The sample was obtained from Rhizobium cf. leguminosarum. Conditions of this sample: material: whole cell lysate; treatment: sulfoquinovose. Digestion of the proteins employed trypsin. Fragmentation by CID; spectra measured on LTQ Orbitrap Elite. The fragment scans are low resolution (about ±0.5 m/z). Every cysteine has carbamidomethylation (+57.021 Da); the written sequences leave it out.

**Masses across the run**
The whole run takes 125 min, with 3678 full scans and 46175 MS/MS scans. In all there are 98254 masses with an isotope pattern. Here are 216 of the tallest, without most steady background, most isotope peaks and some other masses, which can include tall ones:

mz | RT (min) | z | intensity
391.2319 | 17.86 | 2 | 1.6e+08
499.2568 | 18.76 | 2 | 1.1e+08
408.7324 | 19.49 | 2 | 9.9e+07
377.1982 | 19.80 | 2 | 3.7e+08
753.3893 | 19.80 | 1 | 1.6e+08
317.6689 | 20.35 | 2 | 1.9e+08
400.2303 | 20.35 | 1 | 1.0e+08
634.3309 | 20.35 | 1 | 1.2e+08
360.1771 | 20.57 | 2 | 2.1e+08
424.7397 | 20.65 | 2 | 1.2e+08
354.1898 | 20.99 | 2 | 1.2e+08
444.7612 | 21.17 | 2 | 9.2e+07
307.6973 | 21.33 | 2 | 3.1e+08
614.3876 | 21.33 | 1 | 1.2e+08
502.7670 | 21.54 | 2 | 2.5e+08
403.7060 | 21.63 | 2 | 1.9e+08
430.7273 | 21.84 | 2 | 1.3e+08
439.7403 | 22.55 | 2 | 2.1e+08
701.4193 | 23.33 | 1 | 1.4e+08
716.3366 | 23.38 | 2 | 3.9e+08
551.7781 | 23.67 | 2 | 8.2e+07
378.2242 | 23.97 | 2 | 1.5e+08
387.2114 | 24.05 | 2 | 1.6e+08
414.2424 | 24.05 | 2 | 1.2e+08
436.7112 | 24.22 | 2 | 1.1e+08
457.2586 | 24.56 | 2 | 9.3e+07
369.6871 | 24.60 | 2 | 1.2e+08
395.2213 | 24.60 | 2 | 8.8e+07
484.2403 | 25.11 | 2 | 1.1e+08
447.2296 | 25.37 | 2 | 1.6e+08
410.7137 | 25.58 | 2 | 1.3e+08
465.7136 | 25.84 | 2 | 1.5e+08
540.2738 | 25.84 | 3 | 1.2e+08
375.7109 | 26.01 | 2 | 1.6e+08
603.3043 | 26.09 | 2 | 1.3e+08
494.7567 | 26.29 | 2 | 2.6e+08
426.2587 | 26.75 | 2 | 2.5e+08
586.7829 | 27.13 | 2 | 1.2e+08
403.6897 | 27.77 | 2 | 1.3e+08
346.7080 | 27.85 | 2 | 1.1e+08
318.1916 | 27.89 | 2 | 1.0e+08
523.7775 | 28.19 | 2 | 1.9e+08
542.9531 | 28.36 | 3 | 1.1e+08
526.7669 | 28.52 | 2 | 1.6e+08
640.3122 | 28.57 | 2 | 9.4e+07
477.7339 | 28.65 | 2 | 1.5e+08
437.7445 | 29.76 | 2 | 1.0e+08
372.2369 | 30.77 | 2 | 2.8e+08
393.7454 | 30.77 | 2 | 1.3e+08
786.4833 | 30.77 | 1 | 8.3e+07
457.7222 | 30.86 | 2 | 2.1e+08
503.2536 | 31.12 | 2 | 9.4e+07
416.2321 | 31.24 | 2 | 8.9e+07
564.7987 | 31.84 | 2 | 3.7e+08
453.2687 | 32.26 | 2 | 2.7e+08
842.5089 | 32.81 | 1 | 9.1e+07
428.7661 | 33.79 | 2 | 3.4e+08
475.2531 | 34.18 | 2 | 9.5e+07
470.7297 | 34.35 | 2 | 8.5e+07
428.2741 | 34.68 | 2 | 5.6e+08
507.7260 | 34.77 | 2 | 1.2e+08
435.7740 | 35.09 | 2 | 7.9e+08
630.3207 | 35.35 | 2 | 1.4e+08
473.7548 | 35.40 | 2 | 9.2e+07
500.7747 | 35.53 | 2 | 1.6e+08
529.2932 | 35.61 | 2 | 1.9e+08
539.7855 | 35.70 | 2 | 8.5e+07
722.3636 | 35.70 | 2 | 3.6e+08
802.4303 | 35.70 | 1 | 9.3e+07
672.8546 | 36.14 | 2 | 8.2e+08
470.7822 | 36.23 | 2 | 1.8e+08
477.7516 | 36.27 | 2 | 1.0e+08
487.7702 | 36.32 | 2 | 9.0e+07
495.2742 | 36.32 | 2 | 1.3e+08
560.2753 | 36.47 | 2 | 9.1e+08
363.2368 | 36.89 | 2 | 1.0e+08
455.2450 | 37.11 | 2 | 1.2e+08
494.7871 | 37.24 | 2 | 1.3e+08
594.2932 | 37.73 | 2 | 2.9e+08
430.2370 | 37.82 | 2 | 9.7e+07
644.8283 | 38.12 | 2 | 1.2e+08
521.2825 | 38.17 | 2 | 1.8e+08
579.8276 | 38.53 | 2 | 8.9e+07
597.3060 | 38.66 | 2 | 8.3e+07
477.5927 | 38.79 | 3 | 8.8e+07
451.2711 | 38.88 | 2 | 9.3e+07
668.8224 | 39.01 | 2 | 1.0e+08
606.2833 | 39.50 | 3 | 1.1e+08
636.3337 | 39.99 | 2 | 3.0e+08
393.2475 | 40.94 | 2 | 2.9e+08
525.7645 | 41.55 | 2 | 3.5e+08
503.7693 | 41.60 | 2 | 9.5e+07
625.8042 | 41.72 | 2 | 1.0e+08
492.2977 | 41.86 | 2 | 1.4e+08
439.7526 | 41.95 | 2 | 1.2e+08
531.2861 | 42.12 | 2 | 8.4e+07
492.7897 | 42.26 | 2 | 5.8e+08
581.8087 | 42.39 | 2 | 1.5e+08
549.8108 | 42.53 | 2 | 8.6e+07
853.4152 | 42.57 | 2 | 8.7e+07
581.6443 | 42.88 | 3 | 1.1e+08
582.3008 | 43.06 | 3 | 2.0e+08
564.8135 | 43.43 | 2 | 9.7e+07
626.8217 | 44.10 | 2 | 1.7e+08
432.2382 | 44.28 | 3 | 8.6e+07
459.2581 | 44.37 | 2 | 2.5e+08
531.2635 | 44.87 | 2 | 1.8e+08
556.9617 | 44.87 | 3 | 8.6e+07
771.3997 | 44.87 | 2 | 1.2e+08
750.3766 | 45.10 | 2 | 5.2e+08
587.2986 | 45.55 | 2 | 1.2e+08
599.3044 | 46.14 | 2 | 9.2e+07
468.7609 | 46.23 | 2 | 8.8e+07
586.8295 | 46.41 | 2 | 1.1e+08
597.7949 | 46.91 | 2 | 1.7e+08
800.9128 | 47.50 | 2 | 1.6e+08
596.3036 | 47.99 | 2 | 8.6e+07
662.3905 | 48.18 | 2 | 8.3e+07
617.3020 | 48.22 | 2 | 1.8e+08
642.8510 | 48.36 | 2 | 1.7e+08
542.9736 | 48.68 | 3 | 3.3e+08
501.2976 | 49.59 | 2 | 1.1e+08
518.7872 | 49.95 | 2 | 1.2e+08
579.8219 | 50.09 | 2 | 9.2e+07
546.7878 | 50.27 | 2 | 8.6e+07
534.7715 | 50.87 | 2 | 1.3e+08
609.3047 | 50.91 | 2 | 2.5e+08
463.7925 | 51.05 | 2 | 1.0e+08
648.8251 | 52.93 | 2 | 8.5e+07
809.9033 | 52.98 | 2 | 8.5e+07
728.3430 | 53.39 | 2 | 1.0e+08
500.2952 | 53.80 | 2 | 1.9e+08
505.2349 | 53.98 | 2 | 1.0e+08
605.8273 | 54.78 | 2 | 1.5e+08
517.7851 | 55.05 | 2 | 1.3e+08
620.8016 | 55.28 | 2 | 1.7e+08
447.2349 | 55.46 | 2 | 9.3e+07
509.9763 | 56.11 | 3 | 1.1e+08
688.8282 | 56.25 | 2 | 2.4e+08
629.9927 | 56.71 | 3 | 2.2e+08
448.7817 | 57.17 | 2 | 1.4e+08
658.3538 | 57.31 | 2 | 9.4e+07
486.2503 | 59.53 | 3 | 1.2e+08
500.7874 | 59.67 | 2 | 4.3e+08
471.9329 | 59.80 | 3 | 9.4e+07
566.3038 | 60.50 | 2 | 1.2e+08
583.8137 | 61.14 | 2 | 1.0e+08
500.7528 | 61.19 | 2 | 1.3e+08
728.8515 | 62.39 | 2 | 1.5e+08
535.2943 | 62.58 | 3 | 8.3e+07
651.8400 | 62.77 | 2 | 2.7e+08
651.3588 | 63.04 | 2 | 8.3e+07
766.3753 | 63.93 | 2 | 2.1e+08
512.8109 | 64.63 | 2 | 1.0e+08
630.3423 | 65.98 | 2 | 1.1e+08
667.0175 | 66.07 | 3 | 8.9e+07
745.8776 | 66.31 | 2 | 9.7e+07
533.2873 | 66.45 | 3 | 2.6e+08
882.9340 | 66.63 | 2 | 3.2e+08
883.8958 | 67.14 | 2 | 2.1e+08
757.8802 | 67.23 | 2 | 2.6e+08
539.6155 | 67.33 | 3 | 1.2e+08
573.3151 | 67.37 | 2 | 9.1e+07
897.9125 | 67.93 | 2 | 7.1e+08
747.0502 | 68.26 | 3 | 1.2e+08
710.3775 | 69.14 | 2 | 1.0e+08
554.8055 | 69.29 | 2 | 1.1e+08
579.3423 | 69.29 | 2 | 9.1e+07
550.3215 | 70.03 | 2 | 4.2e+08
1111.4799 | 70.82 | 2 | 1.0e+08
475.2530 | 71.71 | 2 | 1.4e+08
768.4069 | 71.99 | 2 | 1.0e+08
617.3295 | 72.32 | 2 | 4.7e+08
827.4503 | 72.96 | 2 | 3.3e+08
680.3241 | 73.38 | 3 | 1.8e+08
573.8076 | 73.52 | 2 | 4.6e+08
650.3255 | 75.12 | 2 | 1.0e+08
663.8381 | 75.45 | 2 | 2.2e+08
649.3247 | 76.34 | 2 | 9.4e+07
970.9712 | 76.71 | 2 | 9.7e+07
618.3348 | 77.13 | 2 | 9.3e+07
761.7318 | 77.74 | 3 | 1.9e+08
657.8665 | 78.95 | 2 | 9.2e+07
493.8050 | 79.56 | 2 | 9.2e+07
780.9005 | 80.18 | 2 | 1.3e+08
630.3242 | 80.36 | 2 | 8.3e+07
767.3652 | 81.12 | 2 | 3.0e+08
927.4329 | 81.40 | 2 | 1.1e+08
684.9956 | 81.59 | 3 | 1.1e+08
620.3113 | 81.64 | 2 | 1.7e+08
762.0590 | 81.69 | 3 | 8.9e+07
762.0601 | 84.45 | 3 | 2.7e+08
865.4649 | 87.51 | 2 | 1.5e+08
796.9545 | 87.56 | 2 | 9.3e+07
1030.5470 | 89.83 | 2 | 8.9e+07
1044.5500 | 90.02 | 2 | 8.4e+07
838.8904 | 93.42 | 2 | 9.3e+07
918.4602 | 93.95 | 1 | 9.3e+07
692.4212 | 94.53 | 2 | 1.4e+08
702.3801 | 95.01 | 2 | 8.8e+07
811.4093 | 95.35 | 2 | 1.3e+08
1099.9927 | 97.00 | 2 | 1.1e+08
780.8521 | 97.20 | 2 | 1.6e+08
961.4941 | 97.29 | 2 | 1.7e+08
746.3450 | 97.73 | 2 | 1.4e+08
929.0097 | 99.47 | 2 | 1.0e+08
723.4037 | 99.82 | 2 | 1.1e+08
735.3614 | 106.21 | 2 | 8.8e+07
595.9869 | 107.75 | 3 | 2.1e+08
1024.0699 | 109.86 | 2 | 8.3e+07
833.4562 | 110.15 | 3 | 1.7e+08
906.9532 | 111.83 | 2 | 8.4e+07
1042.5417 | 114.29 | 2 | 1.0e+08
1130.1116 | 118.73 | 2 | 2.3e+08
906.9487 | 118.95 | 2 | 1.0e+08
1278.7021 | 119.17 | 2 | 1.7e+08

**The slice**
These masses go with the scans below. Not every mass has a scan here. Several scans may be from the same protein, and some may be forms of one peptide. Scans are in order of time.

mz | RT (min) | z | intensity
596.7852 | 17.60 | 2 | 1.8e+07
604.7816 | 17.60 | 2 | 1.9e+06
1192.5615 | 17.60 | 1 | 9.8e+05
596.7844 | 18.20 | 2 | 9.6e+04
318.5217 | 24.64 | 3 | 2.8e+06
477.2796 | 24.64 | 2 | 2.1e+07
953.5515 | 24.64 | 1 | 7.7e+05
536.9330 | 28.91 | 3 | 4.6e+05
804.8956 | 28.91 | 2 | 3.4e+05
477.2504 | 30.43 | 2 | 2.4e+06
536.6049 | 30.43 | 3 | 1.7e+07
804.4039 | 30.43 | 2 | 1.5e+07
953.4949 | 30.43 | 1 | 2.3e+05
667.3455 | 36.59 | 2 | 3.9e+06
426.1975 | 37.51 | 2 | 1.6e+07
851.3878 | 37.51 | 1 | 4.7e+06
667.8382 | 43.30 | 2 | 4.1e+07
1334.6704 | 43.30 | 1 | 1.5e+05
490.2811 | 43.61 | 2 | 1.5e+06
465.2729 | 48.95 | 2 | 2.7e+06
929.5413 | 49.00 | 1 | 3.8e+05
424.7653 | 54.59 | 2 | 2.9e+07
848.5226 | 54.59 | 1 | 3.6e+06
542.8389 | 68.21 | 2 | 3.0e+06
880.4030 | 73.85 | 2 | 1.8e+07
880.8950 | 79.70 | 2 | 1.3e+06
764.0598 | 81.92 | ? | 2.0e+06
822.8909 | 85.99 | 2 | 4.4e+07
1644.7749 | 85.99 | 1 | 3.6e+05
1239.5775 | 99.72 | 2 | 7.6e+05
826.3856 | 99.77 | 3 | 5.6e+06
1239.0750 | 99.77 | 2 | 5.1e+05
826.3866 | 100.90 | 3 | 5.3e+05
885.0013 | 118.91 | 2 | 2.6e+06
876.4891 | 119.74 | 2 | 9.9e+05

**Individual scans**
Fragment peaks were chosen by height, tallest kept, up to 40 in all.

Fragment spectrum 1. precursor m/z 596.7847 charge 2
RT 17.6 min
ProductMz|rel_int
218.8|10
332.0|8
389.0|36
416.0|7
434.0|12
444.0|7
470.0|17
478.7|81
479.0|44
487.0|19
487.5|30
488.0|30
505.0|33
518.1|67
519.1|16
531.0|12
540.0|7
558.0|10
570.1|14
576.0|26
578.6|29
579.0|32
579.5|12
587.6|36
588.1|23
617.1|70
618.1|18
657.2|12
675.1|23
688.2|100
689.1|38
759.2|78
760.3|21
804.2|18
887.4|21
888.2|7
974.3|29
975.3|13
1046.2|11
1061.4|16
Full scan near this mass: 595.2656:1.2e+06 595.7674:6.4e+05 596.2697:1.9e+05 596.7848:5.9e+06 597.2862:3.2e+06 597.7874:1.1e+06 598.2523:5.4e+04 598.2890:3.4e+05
Fragment annotation:
y(3)+ 332.0
y(4)+ 389.0
y(5)+ 518.1
y(6)+ 617.1
y(7)+ 688.2
y(8)+ 759.2
y(9)+ 887.4
y(9)++ 444.0
y(10)+ 974.3
y(10)++ 487.5
y(11)+ 1061.4
y(11)++ 531.0
b(2)+ 218.8
b(4)+ 434.0
b(5)+ 505.0
b(6)+ 576.0
b(7)+ 675.1
b(8)+ 804.2
b(11)+ 1046.2
b(4)-H2O+ 416.0
b(5)-H2O+ 487.0
b(5)-NH3+ 488.0
b(6)-H2O+ 558.0
b(7)-H2O+ 657.2
prec-H2O++ 587.6
y(5)+ 13C 519.1
y(6)+ 13C 618.1
y(7)+ 13C 689.1
y(8)+ 13C 760.3
y(9)+ 13C 888.2
y(10)+ 13C 975.3
Candidate: MSSQAAVEGGQK (99%)
Protein: Uncharacterized protein (ELH90_35445, A0A7M3DJJ7, Rhizobium leguminosarum)

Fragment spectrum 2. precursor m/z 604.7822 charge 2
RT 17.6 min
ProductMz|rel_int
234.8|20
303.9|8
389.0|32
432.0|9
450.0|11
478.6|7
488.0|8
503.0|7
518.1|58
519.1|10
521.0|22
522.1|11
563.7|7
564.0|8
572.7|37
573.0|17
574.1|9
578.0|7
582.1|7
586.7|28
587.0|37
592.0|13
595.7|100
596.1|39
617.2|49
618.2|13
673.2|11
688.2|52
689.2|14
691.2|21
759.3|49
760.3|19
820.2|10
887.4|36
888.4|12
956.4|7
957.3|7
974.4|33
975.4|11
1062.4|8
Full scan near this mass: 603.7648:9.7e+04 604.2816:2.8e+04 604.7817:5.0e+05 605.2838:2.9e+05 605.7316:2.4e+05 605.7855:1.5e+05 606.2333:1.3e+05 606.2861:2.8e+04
Relative to scan 1, this peptide measures about 15.99 Da heavier. Recurring here: scan 1's y(4)+, y(5)+, y(6)+, y(7)+, y(8)+, y(9)+ and y(10)+. Shifted by that mass: scan 1's b(2)+ to 234.8, b(4)+ to 450.0, b(5)+ to 521.0, b(6)+ to 592.0, b(7)+ to 691.2.
Fragment annotation:
y(4)+ 389.0
y(5)+ 518.1
y(6)+ 617.2
y(7)+ 688.2
y(8)+ 759.3
y(9)+ 887.4
y(10)+ 974.4
b(2)+ 234.8
b(4)+ 450.0
b(5)+ 521.0
b(6)+ 592.0
b(7)+ 691.2
b(8)+ 820.2
b(11)+ 1062.4
y(10)-H2O+ 956.4
y(10)-H2O++ 478.6
b(3)-H2O+ 303.9
b(4)-H2O+ 432.0
b(5)-H2O+ 503.0
b(7)-H2O+ 673.2
a(6)+ 564.0
prec-H2O++ 595.7
y(5)+ 13C 519.1
y(6)+ 13C 618.2
y(7)+ 13C 689.2
y(8)+ 13C 760.3
y(9)+ 13C 888.4
y(10)+ 13C 975.4
Candidate: M(ox)SSQAAVEGGQK (99%)
Protein: Uncharacterized protein (ELH90_35445, A0A7M3DJJ7, Rhizobium leguminosarum)

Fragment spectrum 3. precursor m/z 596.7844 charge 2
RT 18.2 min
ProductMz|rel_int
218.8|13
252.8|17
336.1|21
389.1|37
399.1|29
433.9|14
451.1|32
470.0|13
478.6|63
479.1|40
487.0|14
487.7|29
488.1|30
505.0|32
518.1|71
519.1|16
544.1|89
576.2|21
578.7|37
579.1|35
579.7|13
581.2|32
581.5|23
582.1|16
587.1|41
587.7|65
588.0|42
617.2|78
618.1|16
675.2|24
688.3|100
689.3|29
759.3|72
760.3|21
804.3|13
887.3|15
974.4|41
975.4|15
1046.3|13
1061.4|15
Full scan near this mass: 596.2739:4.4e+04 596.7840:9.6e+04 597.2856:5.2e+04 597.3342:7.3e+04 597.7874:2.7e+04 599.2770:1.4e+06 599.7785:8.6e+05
Same precursor as scan 1. Recurring here: scan 1's y(5)+, y(6)+, y(7)+, y(8)+, y(9)+, y(10)+, y(10)++ and y(11)+.
Fragment annotation:
y(4)+ 389.1
y(5)+ 518.1
y(6)+ 617.2
y(7)+ 688.3
y(8)+ 759.3
y(9)+ 887.3
y(10)+ 974.4
y(10)++ 487.7
y(11)+ 1061.4
b(4)+ 433.9
b(5)+ 505.0
b(6)+ 576.2
b(7)+ 675.2
b(8)+ 804.3
b(11)+ 1046.3
b(5)-H2O+ 487.0
b(5)-NH3+ 488.1
prec-H2O++ 587.7
y(5)+ 13C 519.1
y(6)+ 13C 618.1
y(7)+ 13C 689.3
y(8)+ 13C 760.3
y(10)+ 13C 975.4
Candidate: MSSQAAVEGGQK (99%)
Protein: Uncharacterized protein (ELH90_35445, A0A7M3DJJ7, Rhizobium leguminosarum)

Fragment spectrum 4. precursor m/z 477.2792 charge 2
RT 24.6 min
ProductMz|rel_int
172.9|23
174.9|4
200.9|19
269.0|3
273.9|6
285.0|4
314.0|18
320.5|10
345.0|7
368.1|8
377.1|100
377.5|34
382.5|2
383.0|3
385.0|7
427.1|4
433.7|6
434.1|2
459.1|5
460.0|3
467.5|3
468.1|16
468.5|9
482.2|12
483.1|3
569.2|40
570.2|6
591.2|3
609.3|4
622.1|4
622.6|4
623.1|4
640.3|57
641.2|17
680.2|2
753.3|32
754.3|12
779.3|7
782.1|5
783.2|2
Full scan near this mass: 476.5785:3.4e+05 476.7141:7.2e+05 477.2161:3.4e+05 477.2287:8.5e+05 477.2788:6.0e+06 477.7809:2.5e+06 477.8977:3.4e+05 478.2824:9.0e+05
Fragment annotation:
y(1)+ 174.9
y(2)+ 273.9
y(3)+ 345.0
y(4)+ 482.2
y(5)+ 569.2
y(6)+ 640.3
y(6)++ 320.5
y(7)+ 753.3
y(7)++ 377.1
y(8)++ 433.7
b(2)+ 200.9
b(3)+ 314.0
b(4)+ 385.0
b(6)+ 609.3
b(7)+ 680.2
b(8)+ 779.3
y(6)-H2O+ 622.1
b(6)-H2O+ 591.2
a(2)+ 172.9
prec-H2O++ 468.1
y(4)+ 13C 483.1
y(5)+ 13C 570.2
y(6)+ 13C 641.2
y(7)+ 13C 754.3
Candidate: SLLASHAVR (99%)
Protein: Uncharacterized protein (ELH90_35445, A0A7M3DJJ7, Rhizobium leguminosarum)

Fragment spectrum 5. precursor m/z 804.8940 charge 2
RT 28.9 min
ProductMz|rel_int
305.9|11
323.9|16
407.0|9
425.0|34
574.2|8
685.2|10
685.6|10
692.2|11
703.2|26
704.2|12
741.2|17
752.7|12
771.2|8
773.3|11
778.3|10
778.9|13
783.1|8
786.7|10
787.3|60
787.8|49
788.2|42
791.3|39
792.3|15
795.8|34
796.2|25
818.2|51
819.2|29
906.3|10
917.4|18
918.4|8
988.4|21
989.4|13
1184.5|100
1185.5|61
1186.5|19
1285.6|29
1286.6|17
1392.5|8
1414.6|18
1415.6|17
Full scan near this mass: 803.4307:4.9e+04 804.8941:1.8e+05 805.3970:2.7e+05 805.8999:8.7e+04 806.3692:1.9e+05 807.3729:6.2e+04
Fragment annotation:
y(6)+ 574.2
y(7)+ 703.2
y(8)+ 818.2
y(9)+ 917.4
y(10)+ 988.4
y(12)+ 1184.5
y(13)+ 1285.6
y(14)+ 1414.6
b(3)+ 323.9
b(4)+ 425.0
b(7)+ 692.2
b(8)+ 791.3
b(9)+ 906.3
y(7)-H2O+ 685.2
b(3)-H2O+ 305.9
b(4)-H2O+ 407.0
b(8)-H2O+ 773.3
prec-H2O++ 795.8
y(7)+ 13C 704.2
b(8)+ 13C 792.3
y(8)+ 13C 819.2
y(9)+ 13C 918.4
y(10)+ 13C 989.4
y(12)+ 13C 1185.5
y(13)+ 13C 1286.6
y(14)+ 13C 1415.6
Candidate: GHETPVAVN(deam)EAADVAK (99%)
Protein: Uncharacterized protein (ELH90_35445, A0A7M3DJJ7, Rhizobium leguminosarum)

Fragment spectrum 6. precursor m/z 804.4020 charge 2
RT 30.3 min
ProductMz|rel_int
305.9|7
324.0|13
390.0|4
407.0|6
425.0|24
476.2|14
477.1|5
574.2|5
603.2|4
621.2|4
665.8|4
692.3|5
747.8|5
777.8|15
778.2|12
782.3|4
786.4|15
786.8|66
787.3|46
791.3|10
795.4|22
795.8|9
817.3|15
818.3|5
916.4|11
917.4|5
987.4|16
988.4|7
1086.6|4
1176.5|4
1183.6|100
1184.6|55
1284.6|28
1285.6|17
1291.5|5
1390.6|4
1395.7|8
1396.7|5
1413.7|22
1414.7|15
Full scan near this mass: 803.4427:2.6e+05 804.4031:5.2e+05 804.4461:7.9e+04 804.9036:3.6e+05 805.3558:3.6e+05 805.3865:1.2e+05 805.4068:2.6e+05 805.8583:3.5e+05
Relative to scan 5, the neutral mass is about 0.98 Da lighter. Recurring here: scan 5's b(3)+, b(4)+, b(7)+, b(8)+ and y(6)+.
Fragment annotation:
y(6)+ 574.2
y(8)+ 817.3
y(9)+ 916.4
y(10)+ 987.4
y(11)+ 1086.6
y(12)+ 1183.6
y(13)+ 1284.6
y(14)+ 1413.7
b(3)+ 324.0
b(4)+ 425.0
b(6)+ 621.2
b(7)+ 692.3
b(8)+ 791.3
b(12)+ 1176.5
b(13)+ 1291.5
b(14)+ 1390.6
y(14)-H2O+ 1395.7
b(3)-H2O+ 305.9
b(4)-H2O+ 407.0
b(6)-H2O+ 603.2
prec-H2O++ 795.4
y(8)+ 13C 818.3
y(9)+ 13C 917.4
y(10)+ 13C 988.4
y(12)+ 13C 1184.6
y(13)+ 13C 1285.6
y(14)+ 13C 1414.7
Candidate: GHETPVAVNEAADVAK (99%)
Protein: Uncharacterized protein (ELH90_35445, A0A7M3DJJ7, Rhizobium leguminosarum)

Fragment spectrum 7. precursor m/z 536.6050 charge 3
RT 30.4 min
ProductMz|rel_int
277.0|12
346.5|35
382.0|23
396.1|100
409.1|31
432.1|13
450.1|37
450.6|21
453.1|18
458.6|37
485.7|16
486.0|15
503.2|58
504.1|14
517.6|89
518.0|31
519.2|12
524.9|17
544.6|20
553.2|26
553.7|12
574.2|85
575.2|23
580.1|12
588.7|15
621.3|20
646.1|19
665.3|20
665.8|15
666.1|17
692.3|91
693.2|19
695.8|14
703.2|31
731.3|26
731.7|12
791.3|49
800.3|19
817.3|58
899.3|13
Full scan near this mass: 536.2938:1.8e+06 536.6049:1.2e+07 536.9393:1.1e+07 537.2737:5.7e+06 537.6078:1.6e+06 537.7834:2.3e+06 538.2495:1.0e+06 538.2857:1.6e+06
Same neutral mass as scan 6, at another charge and at about the same time. Recurring here: that scan's b(6)+, b(7)+, b(8)+, y(6)+ and y(8)+.
Fragment annotation:
y(4)+ 432.1
y(5)+ 503.2
y(6)+ 574.2
y(7)+ 703.2
y(8)+ 817.3
y(8)++ 409.1
y(9)++ 458.6
b(6)+ 621.3
b(7)+ 692.3
b(7)++ 346.5
b(8)+ 791.3
b(8)++ 396.1
b(9)++ 453.1
b(11)++ 553.2
b(12)++ 588.7
b(13)++ 646.1
b(14)++ 695.8
b(15)++ 731.3
y(8)-NH3+ 800.3
y(9)-NH3+ 899.3
b(10)++ or y(15)+++ 517.6
y(5)+ 13C 504.1
y(6)+ 13C 575.2
b(7)+ 13C 693.2
Candidate: GHETPVAVNEAADVAK (99%)
Protein: Uncharacterized protein (ELH90_35445, A0A7M3DJJ7, Rhizobium leguminosarum)

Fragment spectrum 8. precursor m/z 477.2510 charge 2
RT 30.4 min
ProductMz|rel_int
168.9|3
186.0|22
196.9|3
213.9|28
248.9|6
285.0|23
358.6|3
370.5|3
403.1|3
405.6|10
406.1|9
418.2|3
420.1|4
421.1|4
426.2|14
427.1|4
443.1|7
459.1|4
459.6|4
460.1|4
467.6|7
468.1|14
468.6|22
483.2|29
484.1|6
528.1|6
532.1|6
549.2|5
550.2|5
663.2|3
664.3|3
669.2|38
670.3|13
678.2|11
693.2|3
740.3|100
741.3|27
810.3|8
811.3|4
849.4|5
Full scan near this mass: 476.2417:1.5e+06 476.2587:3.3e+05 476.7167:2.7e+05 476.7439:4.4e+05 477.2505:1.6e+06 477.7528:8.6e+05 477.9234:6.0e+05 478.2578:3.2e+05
Fragment annotation:
y(4)+ 426.2
y(5)+ 483.2
y(6)+ 669.2
y(7)+ 740.3
b(3)+ 285.0
b(5)+ 528.1
b(2)-NH3+ 196.9
b(7)-H2O+ 664.3
a(2)+ 186.0
a(4)+ 443.1
b(2)+ or y(4)++ 213.9
prec-H2O++ 468.1
y(4)+ 13C 427.1
y(5)+ 13C 484.1
y(6)+ 13C 670.3
y(7)+ 13C 741.3
Candidate: NVAWGPGPR (99%)
Protein: AAA family ATPase (A4A59_31010, A0A154IAP7, Rhizobium leguminosarum)

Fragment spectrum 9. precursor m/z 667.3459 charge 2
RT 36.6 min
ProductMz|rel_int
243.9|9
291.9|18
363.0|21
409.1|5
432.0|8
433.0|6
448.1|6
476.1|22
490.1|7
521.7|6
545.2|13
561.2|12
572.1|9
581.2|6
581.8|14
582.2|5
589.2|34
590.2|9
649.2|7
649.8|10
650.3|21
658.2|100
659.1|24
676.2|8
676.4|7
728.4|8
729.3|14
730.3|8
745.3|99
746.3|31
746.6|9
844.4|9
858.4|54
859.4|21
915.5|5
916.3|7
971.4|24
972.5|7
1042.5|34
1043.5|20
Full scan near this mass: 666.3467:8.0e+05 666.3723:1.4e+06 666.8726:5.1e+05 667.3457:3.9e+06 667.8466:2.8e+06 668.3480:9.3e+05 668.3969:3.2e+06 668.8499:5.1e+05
Fragment annotation:
y(5)+ 490.1
y(6)+ 561.2
y(8)+ 745.3
y(9)+ 858.4
y(10)+ 971.4
y(11)+ 1042.5
y(11)++ 521.7
b(2)+ 291.9
b(3)+ 363.0
b(4)+ 476.1
b(5)+ 589.2
b(6)+ 676.2
b(8)+ 844.4
b(5)-NH3+ 572.1
a(4)+ 448.1
b(5)+ 13C 590.2
y(8)+ 13C 746.3
y(9)+ 13C 859.4
y(10)+ 13C 972.5
y(11)+ 13C 1043.5
Candidate: YQALLSPAGSNGR (99%)
Protein: Uncharacterized protein (ELH90_35445, A0A7M3DJJ7, Rhizobium leguminosarum)

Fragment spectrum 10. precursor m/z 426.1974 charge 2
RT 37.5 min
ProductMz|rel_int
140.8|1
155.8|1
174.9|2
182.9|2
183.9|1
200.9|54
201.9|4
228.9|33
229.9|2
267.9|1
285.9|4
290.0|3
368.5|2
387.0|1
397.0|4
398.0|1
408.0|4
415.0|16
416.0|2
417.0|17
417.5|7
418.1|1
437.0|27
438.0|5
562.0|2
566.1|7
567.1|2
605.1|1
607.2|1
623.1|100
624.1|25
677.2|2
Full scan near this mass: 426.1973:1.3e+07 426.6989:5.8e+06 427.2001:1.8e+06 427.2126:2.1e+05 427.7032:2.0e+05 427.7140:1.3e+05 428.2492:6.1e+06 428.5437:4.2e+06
Fragment annotation:
y(1)+ 174.9
y(2)+ 290.0
y(3)+ 437.0
y(4)+ 566.1
y(5)+ 623.1
b(2)+ 228.9
b(3)+ 285.9
b(4)+ 415.0
b(5)+ 562.0
b(4)-H2O+ 397.0
a(2)+ 200.9
prec-H2O++ 417.0
b(4)-H2O+ 13C 398.0
b(4)+ 13C 416.0
y(3)+ 13C 438.0
y(4)+ 13C 567.1
y(5)+ 13C 624.1
Candidate: DLGEFDR (99%)
Protein: Uncharacterized protein (ELH90_35445, A0A7M3DJJ7, Rhizobium leguminosarum)

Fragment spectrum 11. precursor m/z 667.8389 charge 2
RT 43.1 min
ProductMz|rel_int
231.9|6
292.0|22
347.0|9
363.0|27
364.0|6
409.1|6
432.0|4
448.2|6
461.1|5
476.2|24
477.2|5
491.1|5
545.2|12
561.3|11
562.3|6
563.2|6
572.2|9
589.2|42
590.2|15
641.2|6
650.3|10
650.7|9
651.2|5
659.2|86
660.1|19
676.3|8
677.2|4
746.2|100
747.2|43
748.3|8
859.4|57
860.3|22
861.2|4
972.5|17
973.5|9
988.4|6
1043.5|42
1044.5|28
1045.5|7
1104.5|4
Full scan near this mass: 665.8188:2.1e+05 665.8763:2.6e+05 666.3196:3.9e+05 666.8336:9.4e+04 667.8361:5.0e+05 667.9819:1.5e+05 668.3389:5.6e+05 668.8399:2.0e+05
Against scan 9, this peptide measures about 0.99 Da heavier. The peaks in common include scan 9's b(2)+, b(3)+, b(4)+, b(5)+ and b(6)+.
Fragment annotation:
y(3)+ 347.0
y(5)+ 491.1
y(7)+ 659.2
y(8)+ 746.2
y(9)+ 859.4
y(10)+ 972.5
y(11)+ 1043.5
b(2)+ 292.0
b(3)+ 363.0
b(4)+ 476.2
b(5)+ 589.2
b(6)+ 676.3
b(10)+ 988.4
y(6)-NH3+ 545.2
y(7)-H2O+ 641.2
b(5)-NH3+ 572.2
a(4)+ 448.2
a(5)+ 561.3
b(3)+ 13C 364.0
b(4)+ 13C 477.2
b(5)+ 13C 590.2
y(7)+ 13C 660.1
b(6)+ 13C 677.2
y(8)+ 13C 747.2
y(9)+ 13C 860.3
y(10)+ 13C 973.5
y(11)+ 13C 1044.5
Candidate: YQALLSPAGSN(deam)GR (95%)
Protein: Uncharacterized protein (ELH90_35445, A0A7M3DJJ7, Rhizobium leguminosarum)

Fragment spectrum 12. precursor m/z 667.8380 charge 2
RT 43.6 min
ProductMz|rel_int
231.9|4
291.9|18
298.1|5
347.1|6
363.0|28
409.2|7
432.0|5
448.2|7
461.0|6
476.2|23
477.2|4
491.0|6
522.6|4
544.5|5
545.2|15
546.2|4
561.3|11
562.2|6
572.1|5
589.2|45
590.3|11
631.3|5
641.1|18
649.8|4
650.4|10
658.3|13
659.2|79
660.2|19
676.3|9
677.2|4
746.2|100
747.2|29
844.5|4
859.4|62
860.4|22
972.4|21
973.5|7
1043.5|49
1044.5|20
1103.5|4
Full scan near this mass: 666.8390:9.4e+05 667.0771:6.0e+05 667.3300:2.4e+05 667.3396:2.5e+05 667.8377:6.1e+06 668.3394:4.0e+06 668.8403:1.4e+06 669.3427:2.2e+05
The same precursor as scan 11. The peaks in common include scan 11's b(6)+, y(3)+, y(5)+, y(7)+, y(8)+, y(9)+, y(10)+ and y(11)+.
Fragment annotation:
y(2)+ 231.9
y(3)+ 347.1
y(5)+ 491.0
y(7)+ 659.2
y(8)+ 746.2
y(9)+ 859.4
y(10)+ 972.4
y(11)+ 1043.5
b(2)+ 291.9
b(3)+ 363.0
b(4)+ 476.2
b(5)+ 589.2
b(6)+ 676.3
b(8)+ 844.5
b(11)+ 1103.5
y(6)-NH3+ 545.2
b(5)-NH3+ 572.1
b(6)-H2O+ 658.3
a(4)+ 448.2
a(5)+ 561.3
b(4)+ 13C 477.2
y(6)-NH3+ 13C 546.2
b(5)+ 13C 590.3
y(7)+ 13C 660.2
b(6)+ 13C 677.2
y(8)+ 13C 747.2
y(9)+ 13C 860.4
y(10)+ 13C 973.5
y(11)+ 13C 1044.5
Candidate: YQALLSPAGSN(deam)GR (98%)
Protein: Uncharacterized protein (ELH90_35445, A0A7M3DJJ7, Rhizobium leguminosarum)

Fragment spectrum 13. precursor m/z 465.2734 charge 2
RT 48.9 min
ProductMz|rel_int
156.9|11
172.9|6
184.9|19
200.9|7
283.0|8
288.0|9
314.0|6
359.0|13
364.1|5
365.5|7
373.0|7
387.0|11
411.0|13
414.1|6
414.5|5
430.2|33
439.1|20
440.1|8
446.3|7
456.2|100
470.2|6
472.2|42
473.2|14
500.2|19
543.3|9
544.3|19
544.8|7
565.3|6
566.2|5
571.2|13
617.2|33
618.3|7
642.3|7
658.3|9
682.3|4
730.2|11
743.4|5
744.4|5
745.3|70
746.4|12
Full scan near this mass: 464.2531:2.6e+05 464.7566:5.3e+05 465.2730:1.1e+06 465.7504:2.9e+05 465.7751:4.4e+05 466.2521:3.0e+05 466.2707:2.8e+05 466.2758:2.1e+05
Fragment annotation:
y(2)+ 288.0
y(3)+ 359.0
y(4)+ 430.2
y(5)+ 543.3
y(6)+ 658.3
y(7)+ 745.3
y(7)++ 373.0
b(2)+ 184.9
b(4)+ 387.0
b(5)+ 500.2
b(6)+ 571.2
b(7)+ 642.3
a(5)+ 472.2
y(1)-H2O+ or a(2)+ 156.9
prec-H2O++ 456.2
y(7)+ 13C 746.4
Candidate: ALSDIAAIR (99%)
Protein: AAA family ATPase (A4A59_31010, A0A154IAP7, Rhizobium leguminosarum)

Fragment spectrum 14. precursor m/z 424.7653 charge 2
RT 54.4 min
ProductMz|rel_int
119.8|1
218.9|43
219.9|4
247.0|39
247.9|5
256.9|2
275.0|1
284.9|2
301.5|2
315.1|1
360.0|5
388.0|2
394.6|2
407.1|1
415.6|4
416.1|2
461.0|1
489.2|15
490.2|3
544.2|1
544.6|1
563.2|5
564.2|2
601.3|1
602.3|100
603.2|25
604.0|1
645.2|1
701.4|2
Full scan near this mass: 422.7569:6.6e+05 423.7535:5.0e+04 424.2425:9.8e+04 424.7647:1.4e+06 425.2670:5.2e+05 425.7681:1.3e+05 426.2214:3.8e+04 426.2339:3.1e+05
Fragment annotation:
y(3)+ 275.0
y(4)+ 388.0
y(5)+ 489.2
y(6)+ 602.3
y(7)+ 701.4
b(2)+ 247.0
b(3)+ 360.0
b(6)+ 645.2
a(2)+ 218.9
prec-H2O++ 415.6
y(5)+ 13C 490.2
y(6)+ 13C 603.2
Candidate: FVITLAGK (99%)
Protein: Uncharacterized protein (ELH90_35445, A0A7M3DJJ7, Rhizobium leguminosarum)

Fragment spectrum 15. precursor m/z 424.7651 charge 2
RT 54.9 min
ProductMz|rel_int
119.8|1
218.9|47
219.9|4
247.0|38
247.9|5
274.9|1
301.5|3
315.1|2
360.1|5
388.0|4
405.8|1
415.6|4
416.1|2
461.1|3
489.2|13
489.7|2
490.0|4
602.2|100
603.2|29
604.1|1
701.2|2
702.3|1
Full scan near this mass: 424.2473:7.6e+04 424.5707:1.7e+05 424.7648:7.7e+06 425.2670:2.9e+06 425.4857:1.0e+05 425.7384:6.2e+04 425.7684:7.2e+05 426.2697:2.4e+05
Same precursor as scan 14 and at about the same time. Shared peaks include scan 14's b(2)+, b(3)+, y(4)+, y(5)+, y(6)+ and y(7)+.
Fragment annotation:
y(4)+ 388.0
y(5)+ 489.2
y(6)+ 602.2
y(6)++ 301.5
y(7)+ 701.2
b(2)+ 247.0
b(3)+ 360.1
b(4)+ 461.1
b(7)+ 702.3
a(2)+ 218.9
prec-H2O++ 415.6
y(6)+ 13C 603.2
Candidate: FVITLAGK (99%)
Protein: Uncharacterized protein (ELH90_35445, A0A7M3DJJ7, Rhizobium leguminosarum)

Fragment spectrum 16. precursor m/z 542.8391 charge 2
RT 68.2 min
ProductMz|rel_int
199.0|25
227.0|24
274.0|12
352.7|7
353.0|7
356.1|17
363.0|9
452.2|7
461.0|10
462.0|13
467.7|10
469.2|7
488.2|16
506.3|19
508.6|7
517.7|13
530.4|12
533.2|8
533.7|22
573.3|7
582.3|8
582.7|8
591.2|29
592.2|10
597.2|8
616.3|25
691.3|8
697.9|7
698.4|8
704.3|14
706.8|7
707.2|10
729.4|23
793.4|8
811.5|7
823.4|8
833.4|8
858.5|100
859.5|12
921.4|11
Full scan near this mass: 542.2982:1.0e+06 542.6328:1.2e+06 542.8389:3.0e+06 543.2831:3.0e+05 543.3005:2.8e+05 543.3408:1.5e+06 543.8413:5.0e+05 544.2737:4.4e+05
Fragment annotation:
y(2)+ 274.0
y(4)+ 488.2
y(5)+ 616.3
y(6)+ 729.4
y(7)+ 858.5
b(2)+ 227.0
b(3)+ 356.1
b(4)+ 469.2
b(5)+ 597.2
b(6)+ 698.4
b(7)+ 811.5
b(4)-NH3+ 452.2
b(7)-H2O+ 793.4
a(2)+ 199.0
prec-H2O++ 533.7
y(7)+ 13C 859.5
Candidate: LLEIQTLVR (50%); LIEIQTLVR (50%)
Protein: AAA family ATPase (A4A59_31010, A0A154IAP7, Rhizobium leguminosarum)

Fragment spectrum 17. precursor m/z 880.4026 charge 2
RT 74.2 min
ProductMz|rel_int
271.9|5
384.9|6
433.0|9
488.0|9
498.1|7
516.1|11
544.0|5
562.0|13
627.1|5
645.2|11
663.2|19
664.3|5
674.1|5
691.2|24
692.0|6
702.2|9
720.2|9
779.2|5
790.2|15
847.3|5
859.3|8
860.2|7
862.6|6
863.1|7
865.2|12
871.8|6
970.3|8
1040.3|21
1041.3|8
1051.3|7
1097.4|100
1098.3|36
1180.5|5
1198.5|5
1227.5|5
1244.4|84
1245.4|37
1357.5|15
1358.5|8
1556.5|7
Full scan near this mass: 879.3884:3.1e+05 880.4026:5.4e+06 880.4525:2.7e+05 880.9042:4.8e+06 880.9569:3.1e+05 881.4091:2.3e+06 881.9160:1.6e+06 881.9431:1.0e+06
Fragment annotation:
y(4)+ 433.0
y(5)+ 562.0
y(6)+ 691.2
y(7)+ 790.2
y(9)+ 1040.3
y(10)+ 1097.4
y(11)+ 1244.4
y(12)+ 1357.5
y(14)++ 779.2
b(5)+ 516.1
b(6)+ 663.2
b(7)+ 720.2
b(9)+ 970.3
b(11)+ 1198.5
b(14)+ 1556.5
y(5)-H2O+ 544.0
y(6)-NH3+ 674.1
y(8)-H2O+ 859.3
y(11)-NH3+ 1227.5
b(3)-H2O+ 271.9
b(4)-H2O+ 384.9
b(5)-H2O+ 498.1
b(6)-H2O+ 645.2
b(7)-H2O+ 702.2
b(8)-H2O+ 865.2
b(10)-H2O+ 1051.3
b(11)-H2O+ 1180.5
a(5)+ 488.0
b(6)+ 13C 664.3
y(6)+ 13C 692.0
y(9)+ 13C 1041.3
y(10)+ 13C 1098.3
y(11)+ 13C 1245.4
y(12)+ 13C 1358.5
Candidate: SDSLLFGYSVEENDGK (99%)
Protein: Uncharacterized protein (ELH90_35445, A0A7M3DJJ7, Rhizobium leguminosarum)

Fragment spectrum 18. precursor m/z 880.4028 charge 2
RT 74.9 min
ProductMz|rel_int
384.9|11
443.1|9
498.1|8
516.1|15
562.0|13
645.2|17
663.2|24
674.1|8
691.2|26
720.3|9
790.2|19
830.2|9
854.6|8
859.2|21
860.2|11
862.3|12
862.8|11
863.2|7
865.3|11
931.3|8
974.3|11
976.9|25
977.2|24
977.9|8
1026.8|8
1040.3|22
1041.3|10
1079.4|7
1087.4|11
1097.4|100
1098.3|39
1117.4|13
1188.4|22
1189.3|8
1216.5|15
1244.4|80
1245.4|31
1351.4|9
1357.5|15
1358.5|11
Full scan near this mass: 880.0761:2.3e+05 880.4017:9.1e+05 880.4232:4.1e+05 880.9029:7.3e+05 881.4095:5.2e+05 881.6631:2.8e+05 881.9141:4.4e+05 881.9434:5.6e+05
The same precursor as scan 17. The peaks in common include that scan's b(7)+, y(5)+, y(6)+, y(7)+, y(9)+, y(10)+, y(11)+ and y(12)+.
Fragment annotation:
y(5)+ 562.0
y(6)+ 691.2
y(7)+ 790.2
y(9)+ 1040.3
y(10)+ 1097.4
y(11)+ 1244.4
y(12)+ 1357.5
b(5)+ 516.1
b(6)+ 663.2
b(7)+ 720.3
y(6)-NH3+ 674.1
y(8)-H2O+ 859.2
y(10)-H2O+ 1079.4
b(4)-H2O+ 384.9
b(5)-H2O+ 498.1
b(6)-H2O+ 645.2
b(8)-H2O+ 865.3
y(8)-H2O+ 13C 860.2
y(9)+ 13C 1041.3
y(10)+ 13C 1098.3
y(11)+ 13C 1245.4
y(12)+ 13C 1358.5
Candidate: SDSLLFGYSVEENDGK (90%)
Protein: Uncharacterized protein (ELH90_35445, A0A7M3DJJ7, Rhizobium leguminosarum)

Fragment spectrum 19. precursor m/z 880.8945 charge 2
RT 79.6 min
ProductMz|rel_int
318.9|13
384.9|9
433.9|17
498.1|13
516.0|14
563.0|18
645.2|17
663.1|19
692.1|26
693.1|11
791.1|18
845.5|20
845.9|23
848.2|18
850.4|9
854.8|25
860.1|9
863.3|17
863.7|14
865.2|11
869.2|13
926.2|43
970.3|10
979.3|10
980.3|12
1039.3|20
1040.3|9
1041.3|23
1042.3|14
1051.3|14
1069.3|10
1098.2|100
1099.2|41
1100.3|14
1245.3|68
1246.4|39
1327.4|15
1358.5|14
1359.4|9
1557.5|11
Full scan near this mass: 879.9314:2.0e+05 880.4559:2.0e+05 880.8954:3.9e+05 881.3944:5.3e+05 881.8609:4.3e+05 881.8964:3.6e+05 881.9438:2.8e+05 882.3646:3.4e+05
Compared with scan 17, this peptide measures about 0.98 Da heavier. Recurring here: scan 17's b(5)+, b(6)+ and b(9)+.
Fragment annotation:
y(3)+ 318.9
y(4)+ 433.9
y(5)+ 563.0
y(6)+ 692.1
y(7)+ 791.1
y(9)+ 1041.3
y(10)+ 1098.2
y(11)+ 1245.3
y(12)+ 1358.5
b(5)+ 516.0
b(6)+ 663.1
b(9)+ 970.3
b(10)+ 1069.3
b(12)+ 1327.4
b(14)+ 1557.5
y(8)-H2O+ 860.1
b(4)-H2O+ 384.9
b(5)-H2O+ 498.1
b(6)-H2O+ 645.2
b(8)-H2O+ 865.2
b(10)-H2O+ 1051.3
y(6)+ 13C 693.1
y(9)+ 13C 1042.3
y(10)+ 13C 1099.2
y(11)+ 13C 1246.4
y(12)+ 13C 1359.4
Candidate: SDSLLFGYSVEEN(deam)DGK (95%)
Protein: Uncharacterized protein (ELH90_35445, A0A7M3DJJ7, Rhizobium leguminosarum)

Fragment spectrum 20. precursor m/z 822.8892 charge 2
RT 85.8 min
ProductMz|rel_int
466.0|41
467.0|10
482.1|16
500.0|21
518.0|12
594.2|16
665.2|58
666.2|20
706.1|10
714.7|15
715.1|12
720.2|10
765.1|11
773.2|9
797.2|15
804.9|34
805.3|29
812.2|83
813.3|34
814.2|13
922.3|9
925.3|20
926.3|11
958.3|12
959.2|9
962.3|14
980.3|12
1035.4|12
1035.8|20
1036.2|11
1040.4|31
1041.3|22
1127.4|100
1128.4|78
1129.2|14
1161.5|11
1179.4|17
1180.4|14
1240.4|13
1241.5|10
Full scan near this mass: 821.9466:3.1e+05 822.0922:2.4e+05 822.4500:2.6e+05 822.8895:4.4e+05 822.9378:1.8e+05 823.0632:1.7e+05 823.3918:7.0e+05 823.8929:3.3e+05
Fragment annotation:
y(4)+ 466.0
y(5)+ 594.2
y(6)+ 665.2
y(7)+ 812.2
y(8)+ 925.3
y(9)+ 1040.4
y(10)+ 1127.4
y(11)+ 1240.4
y(13)++ 714.7
b(5)+ 518.0
b(7)+ 720.2
b(9)+ 980.3
b(11)+ 1179.4
b(5)-H2O+ 500.0
b(9)-H2O+ 962.3
a(8)+ 805.3
y(4)+ 13C 467.0
y(6)+ 13C 666.2
y(7)+ 13C 813.3
y(8)+ 13C 926.3
y(9)+ 13C 1041.3
y(10)+ 13C 1128.4
b(11)+ 13C 1180.4
y(11)+ 13C 1241.5
Candidate: SESTLSDIFAQGFDK (99%)
Protein: Uncharacterized protein (ELH90_35445, A0A7M3DJJ7, Rhizobium leguminosarum)

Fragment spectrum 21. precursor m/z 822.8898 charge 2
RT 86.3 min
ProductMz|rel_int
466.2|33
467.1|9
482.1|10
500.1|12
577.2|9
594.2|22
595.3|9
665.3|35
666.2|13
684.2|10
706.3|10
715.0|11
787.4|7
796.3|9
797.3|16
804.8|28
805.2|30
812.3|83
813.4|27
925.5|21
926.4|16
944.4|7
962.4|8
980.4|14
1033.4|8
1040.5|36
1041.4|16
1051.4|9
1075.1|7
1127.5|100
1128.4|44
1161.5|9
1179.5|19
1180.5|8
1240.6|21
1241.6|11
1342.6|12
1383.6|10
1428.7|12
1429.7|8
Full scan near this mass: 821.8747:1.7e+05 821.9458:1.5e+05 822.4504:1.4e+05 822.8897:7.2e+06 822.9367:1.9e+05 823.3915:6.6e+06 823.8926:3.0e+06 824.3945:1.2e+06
The same precursor as scan 20. Recurring here: scan 20's y(5)+, y(6)+, y(7)+, y(8)+, y(9)+, y(10)+, y(11)+ and y(13)++.
Fragment annotation:
y(4)+ 466.2
y(5)+ 594.2
y(6)+ 665.3
y(7)+ 812.3
y(8)+ 925.5
y(9)+ 1040.5
y(10)+ 1127.5
y(11)+ 1240.6
y(13)+ 1428.7
y(13)++ 715.0
b(9)+ 980.4
b(10)+ 1051.4
b(11)+ 1179.5
b(13)+ 1383.6
b(5)-H2O+ 500.1
b(9)-H2O+ 962.4
b(10)-H2O+ 1033.4
b(11)-H2O+ 1161.5
a(6)+ or y(5)-NH3+ 577.2
y(4)+ 13C 467.1
y(5)+ 13C 595.3
y(6)+ 13C 666.2
y(7)+ 13C 813.4
y(8)+ 13C 926.4
y(9)+ 13C 1041.4
y(10)+ 13C 1128.4
b(11)+ 13C 1180.5
y(11)+ 13C 1241.6
y(13)+ 13C 1429.7
Candidate: SESTLSDIFAQGFDK (99%)
Protein: Uncharacterized protein (ELH90_35445, A0A7M3DJJ7, Rhizobium leguminosarum)

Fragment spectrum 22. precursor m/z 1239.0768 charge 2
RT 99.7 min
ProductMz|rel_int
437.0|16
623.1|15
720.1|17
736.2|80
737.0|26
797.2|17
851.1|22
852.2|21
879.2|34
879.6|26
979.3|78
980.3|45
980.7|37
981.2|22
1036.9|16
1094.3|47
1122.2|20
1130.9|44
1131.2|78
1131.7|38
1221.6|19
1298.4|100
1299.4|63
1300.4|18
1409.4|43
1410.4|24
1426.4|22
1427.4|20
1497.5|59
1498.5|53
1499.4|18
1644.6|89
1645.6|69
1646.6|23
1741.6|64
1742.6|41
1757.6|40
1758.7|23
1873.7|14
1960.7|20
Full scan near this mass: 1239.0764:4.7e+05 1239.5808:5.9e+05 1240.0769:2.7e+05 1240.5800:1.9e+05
Relative to scan 21, the neutral mass is about 832.37 Da heavier. Moved by the same mass: scan 21's y(4)+ to 1298.4 (y(11)+ here), y(5)+ to 1426.4 (y(12)+ here), y(6)+ to 1497.5 (y(13)+ here), y(7)+ to 1644.6 (y(14)+ here), y(8)+ to 1757.6 (y(15)+ here).
Fragment annotation:
y(3)+ 437.0
y(5)+ 623.1
y(6)+ 736.2
y(7)+ 851.1
y(8)+ 979.3
y(9)+ 1094.3
y(11)+ 1298.4
y(12)+ 1426.4
y(13)+ 1497.5
y(14)+ 1644.6
y(15)+ 1757.6
y(15)++ 879.2
y(17)++ 980.7
y(18)++ 1036.9
y(20)++ 1131.2
b(7)+ 720.1
b(16)+ 1741.6
y(12)-NH3+ 1409.4
y(6)+ 13C 737.0
y(11)+ 13C 1299.4
y(12)-NH3+ 13C 1410.4
y(12)+ 13C 1427.4
y(14)+ 13C 1645.6
b(16)+ 13C 1742.6
y(15)+ 13C 1758.7
Candidate: SESTLSDIFAQGFDKDLGEFDR (99%)
Protein: Uncharacterized protein (ELH90_35445, A0A7M3DJJ7, Rhizobium leguminosarum)

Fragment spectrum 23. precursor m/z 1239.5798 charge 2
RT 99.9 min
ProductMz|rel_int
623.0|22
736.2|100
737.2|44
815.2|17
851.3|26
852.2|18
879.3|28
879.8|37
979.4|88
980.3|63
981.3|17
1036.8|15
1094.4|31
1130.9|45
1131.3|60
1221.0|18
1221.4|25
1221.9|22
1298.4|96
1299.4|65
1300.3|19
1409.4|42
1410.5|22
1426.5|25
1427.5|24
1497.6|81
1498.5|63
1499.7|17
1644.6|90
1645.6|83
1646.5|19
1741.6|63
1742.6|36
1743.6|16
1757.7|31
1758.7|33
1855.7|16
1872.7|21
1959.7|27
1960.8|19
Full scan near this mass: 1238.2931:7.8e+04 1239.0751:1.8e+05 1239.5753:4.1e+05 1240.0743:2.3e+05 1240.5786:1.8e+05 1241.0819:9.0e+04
Fragment annotation:
y(5)+ 623.0
y(6)+ 736.2
y(7)+ 851.3
y(8)+ 979.4
y(9)+ 1094.4
y(11)+ 1298.4
y(12)+ 1426.5
y(13)+ 1497.6
y(14)+ 1644.6
y(15)+ 1757.7
y(15)++ 879.8
y(16)+ 1872.7
y(17)+ 1959.7
y(18)++ 1036.8
y(20)++ 1131.3
b(16)+ 1741.6
y(12)-NH3+ 1409.4
y(16)-NH3+ 1855.7
b(8)-H2O+ 815.2
y(6)+ 13C 737.2
y(7)+ 13C 852.2
y(11)+ 13C 1299.4
y(12)-NH3+ 13C 1410.5
y(12)+ 13C 1427.5
y(14)+ 13C 1645.6
b(16)+ 13C 1742.6
y(15)+ 13C 1758.7
y(17)+ 13C 1960.8
Candidate: SESTLSDIFAQGFDKDLGEFDR picked at isotope +1 (99%)
Protein: Uncharacterized protein (ELH90_35445, A0A7M3DJJ7, Rhizobium leguminosarum)

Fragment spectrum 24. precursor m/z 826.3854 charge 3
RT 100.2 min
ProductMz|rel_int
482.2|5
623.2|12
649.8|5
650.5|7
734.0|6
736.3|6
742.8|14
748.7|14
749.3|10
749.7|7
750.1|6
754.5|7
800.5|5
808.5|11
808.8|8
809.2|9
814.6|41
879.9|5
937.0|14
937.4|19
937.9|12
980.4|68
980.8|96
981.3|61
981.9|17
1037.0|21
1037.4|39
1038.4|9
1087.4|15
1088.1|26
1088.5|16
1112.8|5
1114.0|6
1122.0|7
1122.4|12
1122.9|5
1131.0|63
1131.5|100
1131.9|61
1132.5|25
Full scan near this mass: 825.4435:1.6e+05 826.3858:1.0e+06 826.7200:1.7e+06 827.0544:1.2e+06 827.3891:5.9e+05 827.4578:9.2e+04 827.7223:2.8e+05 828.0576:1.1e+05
The same neutral mass as scan 22, in a different charge state and at about the same time. Recurring here: that scan's y(5)+, y(6)+, y(17)++ and y(20)++.
Fragment annotation:
y(5)+ 623.2
y(6)+ 736.3
y(11)++ 649.8
y(13)++ 749.3
y(16)++ 937.4
y(17)++ 980.8
y(18)++ 1037.4
y(19)++ 1087.4
y(20)++ 1131.5
y(20)+++ 754.5
y(20)-H2O++ 1122.0
Candidate: SESTLSDIFAQGFDKDLGEFDR (90%)
Protein: Uncharacterized protein (ELH90_35445, A0A7M3DJJ7, Rhizobium leguminosarum)

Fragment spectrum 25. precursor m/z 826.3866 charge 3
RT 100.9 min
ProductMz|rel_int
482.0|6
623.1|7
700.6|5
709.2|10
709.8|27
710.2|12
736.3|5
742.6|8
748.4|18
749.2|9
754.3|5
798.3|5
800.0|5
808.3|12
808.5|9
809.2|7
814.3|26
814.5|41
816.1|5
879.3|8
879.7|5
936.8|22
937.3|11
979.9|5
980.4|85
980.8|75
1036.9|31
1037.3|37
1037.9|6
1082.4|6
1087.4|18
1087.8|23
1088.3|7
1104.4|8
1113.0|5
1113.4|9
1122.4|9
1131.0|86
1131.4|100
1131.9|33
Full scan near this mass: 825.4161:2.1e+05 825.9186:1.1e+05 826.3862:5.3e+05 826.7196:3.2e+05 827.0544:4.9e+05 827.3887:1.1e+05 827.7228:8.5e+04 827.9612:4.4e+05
Same neutral mass as scan 22, in a different charge state. Shared peaks include that scan's y(5)+, y(6)+, y(15)++, y(17)++, y(18)++ and y(20)++.
Fragment annotation:
y(5)+ 623.1
y(6)+ 736.3
y(15)++ 879.3
y(16)++ 936.8
y(17)++ 980.8
y(18)++ 1037.3
y(19)++ 1087.8
y(20)++ 1131.4
Candidate: SESTLSDIFAQGFDKDLGEFDR (90%)
Protein: Uncharacterized protein (ELH90_35445, A0A7M3DJJ7, Rhizobium leguminosarum)

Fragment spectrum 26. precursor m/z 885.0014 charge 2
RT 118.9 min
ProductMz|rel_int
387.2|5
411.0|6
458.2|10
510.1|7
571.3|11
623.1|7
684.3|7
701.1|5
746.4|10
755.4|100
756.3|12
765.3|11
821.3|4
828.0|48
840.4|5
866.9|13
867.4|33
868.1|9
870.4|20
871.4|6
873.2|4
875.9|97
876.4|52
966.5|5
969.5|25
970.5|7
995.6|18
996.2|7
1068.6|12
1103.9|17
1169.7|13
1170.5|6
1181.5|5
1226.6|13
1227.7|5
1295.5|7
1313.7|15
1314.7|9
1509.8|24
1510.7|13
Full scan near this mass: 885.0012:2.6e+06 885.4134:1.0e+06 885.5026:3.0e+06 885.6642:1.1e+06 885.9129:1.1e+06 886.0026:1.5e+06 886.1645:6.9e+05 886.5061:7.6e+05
Fragment annotation:
y(3)+ 387.2
y(4)+ 458.2
y(5)+ 571.3
y(7)+ 755.4
y(8)+ 870.4
y(9)+ 969.5
y(10)+ 1068.6
y(11)+ 1169.7
y(12)+ 1226.6
y(13)+ 1313.7
y(15)+ 1509.8
b(7)+ 701.1
y(13)-H2O+ 1295.5
y(15)-H2O++ 746.4
b(7)-NH3+ 684.3
b(12)-NH3+ 1181.5
prec-H2O++ 875.9
y(7)+ 13C 756.3
y(9)+ 13C 970.5
y(12)+ 13C 1227.7
y(13)+ 13C 1314.7
y(15)+ 13C 1510.7
Candidate: QMPVSGTVVDAILALVR (99%)
Protein: a variant or close relative of AAA family ATPase (A4A59_31010, A0A154IAP7, Rhizobium leguminosarum)

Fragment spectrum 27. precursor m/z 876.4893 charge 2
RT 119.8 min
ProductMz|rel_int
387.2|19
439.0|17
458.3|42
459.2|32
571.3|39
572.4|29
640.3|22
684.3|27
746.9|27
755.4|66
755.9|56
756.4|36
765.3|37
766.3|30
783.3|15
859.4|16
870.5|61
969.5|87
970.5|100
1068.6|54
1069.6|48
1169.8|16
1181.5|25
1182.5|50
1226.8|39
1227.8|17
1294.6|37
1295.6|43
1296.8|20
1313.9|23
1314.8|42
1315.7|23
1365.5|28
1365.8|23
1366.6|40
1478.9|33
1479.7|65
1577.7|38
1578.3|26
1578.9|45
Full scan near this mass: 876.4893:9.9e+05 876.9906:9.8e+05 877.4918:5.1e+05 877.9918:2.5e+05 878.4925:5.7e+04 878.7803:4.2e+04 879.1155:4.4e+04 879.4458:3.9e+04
Relative to scan 26, the neutral mass is about 17.02 Da lighter. Shared peaks include that scan's y(5)+, y(7)+, y(8)+, y(9)+, y(10)+, y(11)+, y(12)+ and y(13)+. Shifted by that mass: scan 26's b(7)+ to 684.3.
Fragment annotation:
y(3)+ 387.2
y(4)+ 458.3
y(5)+ 571.3
y(7)+ 755.4
y(8)+ 870.5
y(9)+ 969.5
y(10)+ 1068.6
y(11)+ 1169.8
y(12)+ 1226.8
y(13)+ 1313.9
b(4)+ 439.0
b(7)+ 684.3
b(8)+ 783.3
b(12)+ 1181.5
b(13)+ 1294.6
b(14)+ 1365.5
b(15)+ 1478.9
b(16)+ 1577.7
b(8)-H2O+ 765.3
y(12)+ 13C 1227.8
Candidate: (pyro)-QMPVSGTVVDAILALVR (99%)
Protein: a variant or close relative of AAA family ATPase (A4A59_31010, A0A154IAP7, Rhizobium leguminosarum)

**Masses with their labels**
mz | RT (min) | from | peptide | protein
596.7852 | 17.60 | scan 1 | MSSQAAVEGGQK | Uncharacterized protein (A0A7M3DJJ7)
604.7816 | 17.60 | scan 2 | M(ox)SSQAAVEGGQK | Uncharacterized protein (A0A7M3DJJ7)
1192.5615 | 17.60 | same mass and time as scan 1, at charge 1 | MSSQAAVEGGQK | Uncharacterized protein (A0A7M3DJJ7)
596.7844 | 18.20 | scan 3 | MSSQAAVEGGQK | Uncharacterized protein (A0A7M3DJJ7)
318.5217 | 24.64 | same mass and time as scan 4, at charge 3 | SLLASHAVR | Uncharacterized protein (A0A7M3DJJ7)
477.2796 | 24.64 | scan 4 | SLLASHAVR | Uncharacterized protein (A0A7M3DJJ7)
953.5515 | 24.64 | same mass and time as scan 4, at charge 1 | SLLASHAVR | Uncharacterized protein (A0A7M3DJJ7)
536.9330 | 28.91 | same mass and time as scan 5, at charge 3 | GHETPVAVN(deam)EAADVAK | Uncharacterized protein (A0A7M3DJJ7)
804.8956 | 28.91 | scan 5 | GHETPVAVN(deam)EAADVAK | Uncharacterized protein (A0A7M3DJJ7)
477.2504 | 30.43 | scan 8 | NVAWGPGPR | AAA family ATPase (A0A154IAP7)
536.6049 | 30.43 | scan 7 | GHETPVAVNEAADVAK | Uncharacterized protein (A0A7M3DJJ7)
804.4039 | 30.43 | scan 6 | GHETPVAVNEAADVAK | Uncharacterized protein (A0A7M3DJJ7)
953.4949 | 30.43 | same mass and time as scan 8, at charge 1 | NVAWGPGPR | AAA family ATPase (A0A154IAP7)
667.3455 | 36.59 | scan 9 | YQALLSPAGSNGR | Uncharacterized protein (A0A7M3DJJ7)
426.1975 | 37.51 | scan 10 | DLGEFDR | Uncharacterized protein (A0A7M3DJJ7)
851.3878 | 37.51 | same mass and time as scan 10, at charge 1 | DLGEFDR | Uncharacterized protein (A0A7M3DJJ7)
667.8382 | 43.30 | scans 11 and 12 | YQALLSPAGSN(deam)GR | Uncharacterized protein (A0A7M3DJJ7)
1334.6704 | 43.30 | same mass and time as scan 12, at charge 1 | YQALLSPAGSN(deam)GR | Uncharacterized protein (A0A7M3DJJ7)
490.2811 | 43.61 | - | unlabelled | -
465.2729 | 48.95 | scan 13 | ALSDIAAIR | AAA family ATPase (A0A154IAP7)
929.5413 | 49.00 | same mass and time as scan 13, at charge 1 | ALSDIAAIR | AAA family ATPase (A0A154IAP7)
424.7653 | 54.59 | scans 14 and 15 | FVITLAGK | Uncharacterized protein (A0A7M3DJJ7)
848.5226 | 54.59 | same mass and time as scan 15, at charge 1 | FVITLAGK | Uncharacterized protein (A0A7M3DJJ7)
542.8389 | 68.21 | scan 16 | LLEIQTLVR (I or L uncertain) | AAA family ATPase (A0A154IAP7)
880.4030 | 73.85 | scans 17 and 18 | SDSLLFGYSVEENDGK | Uncharacterized protein (A0A7M3DJJ7)
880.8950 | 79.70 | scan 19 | SDSLLFGYSVEEN(deam)DGK | Uncharacterized protein (A0A7M3DJJ7)
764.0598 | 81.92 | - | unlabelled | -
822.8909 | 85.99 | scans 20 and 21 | SESTLSDIFAQGFDK | Uncharacterized protein (A0A7M3DJJ7)
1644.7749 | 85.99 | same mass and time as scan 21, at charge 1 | SESTLSDIFAQGFDK | Uncharacterized protein (A0A7M3DJJ7)
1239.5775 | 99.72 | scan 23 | SESTLSDIFAQGFDKDLGEFDR picked at isotope +1 | Uncharacterized protein (A0A7M3DJJ7)
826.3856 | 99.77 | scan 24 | SESTLSDIFAQGFDKDLGEFDR | Uncharacterized protein (A0A7M3DJJ7)
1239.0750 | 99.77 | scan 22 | SESTLSDIFAQGFDKDLGEFDR | Uncharacterized protein (A0A7M3DJJ7)
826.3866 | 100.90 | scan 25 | SESTLSDIFAQGFDKDLGEFDR | Uncharacterized protein (A0A7M3DJJ7)
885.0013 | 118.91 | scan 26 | QMPVSGTVVDAILALVR | a variant or close relative of AAA family ATPase (A0A154IAP7)
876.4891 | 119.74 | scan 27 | (pyro)-QMPVSGTVVDAILALVR | a variant or close relative of AAA family ATPase (A0A154IAP7)

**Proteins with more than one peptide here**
- Scans 1, 2, 3, 4, 5, 6, 7, 9, 10, 11, 12, 14, 15, 17, 18, 19, 20, 21, 22, 23, 24 and 25: 9 peptides of Uncharacterized protein (ELH90_35445, A0A7M3DJJ7, Rhizobium leguminosarum). These scans cover residues 2-25, 55-97 and 102-130 of its 138 residues.
- Scans 8, 13, 16, 26 and 27: 4 peptides of AAA family ATPase (A4A59_31010, A0A154IAP7, Rhizobium leguminosarum) or of its close relatives.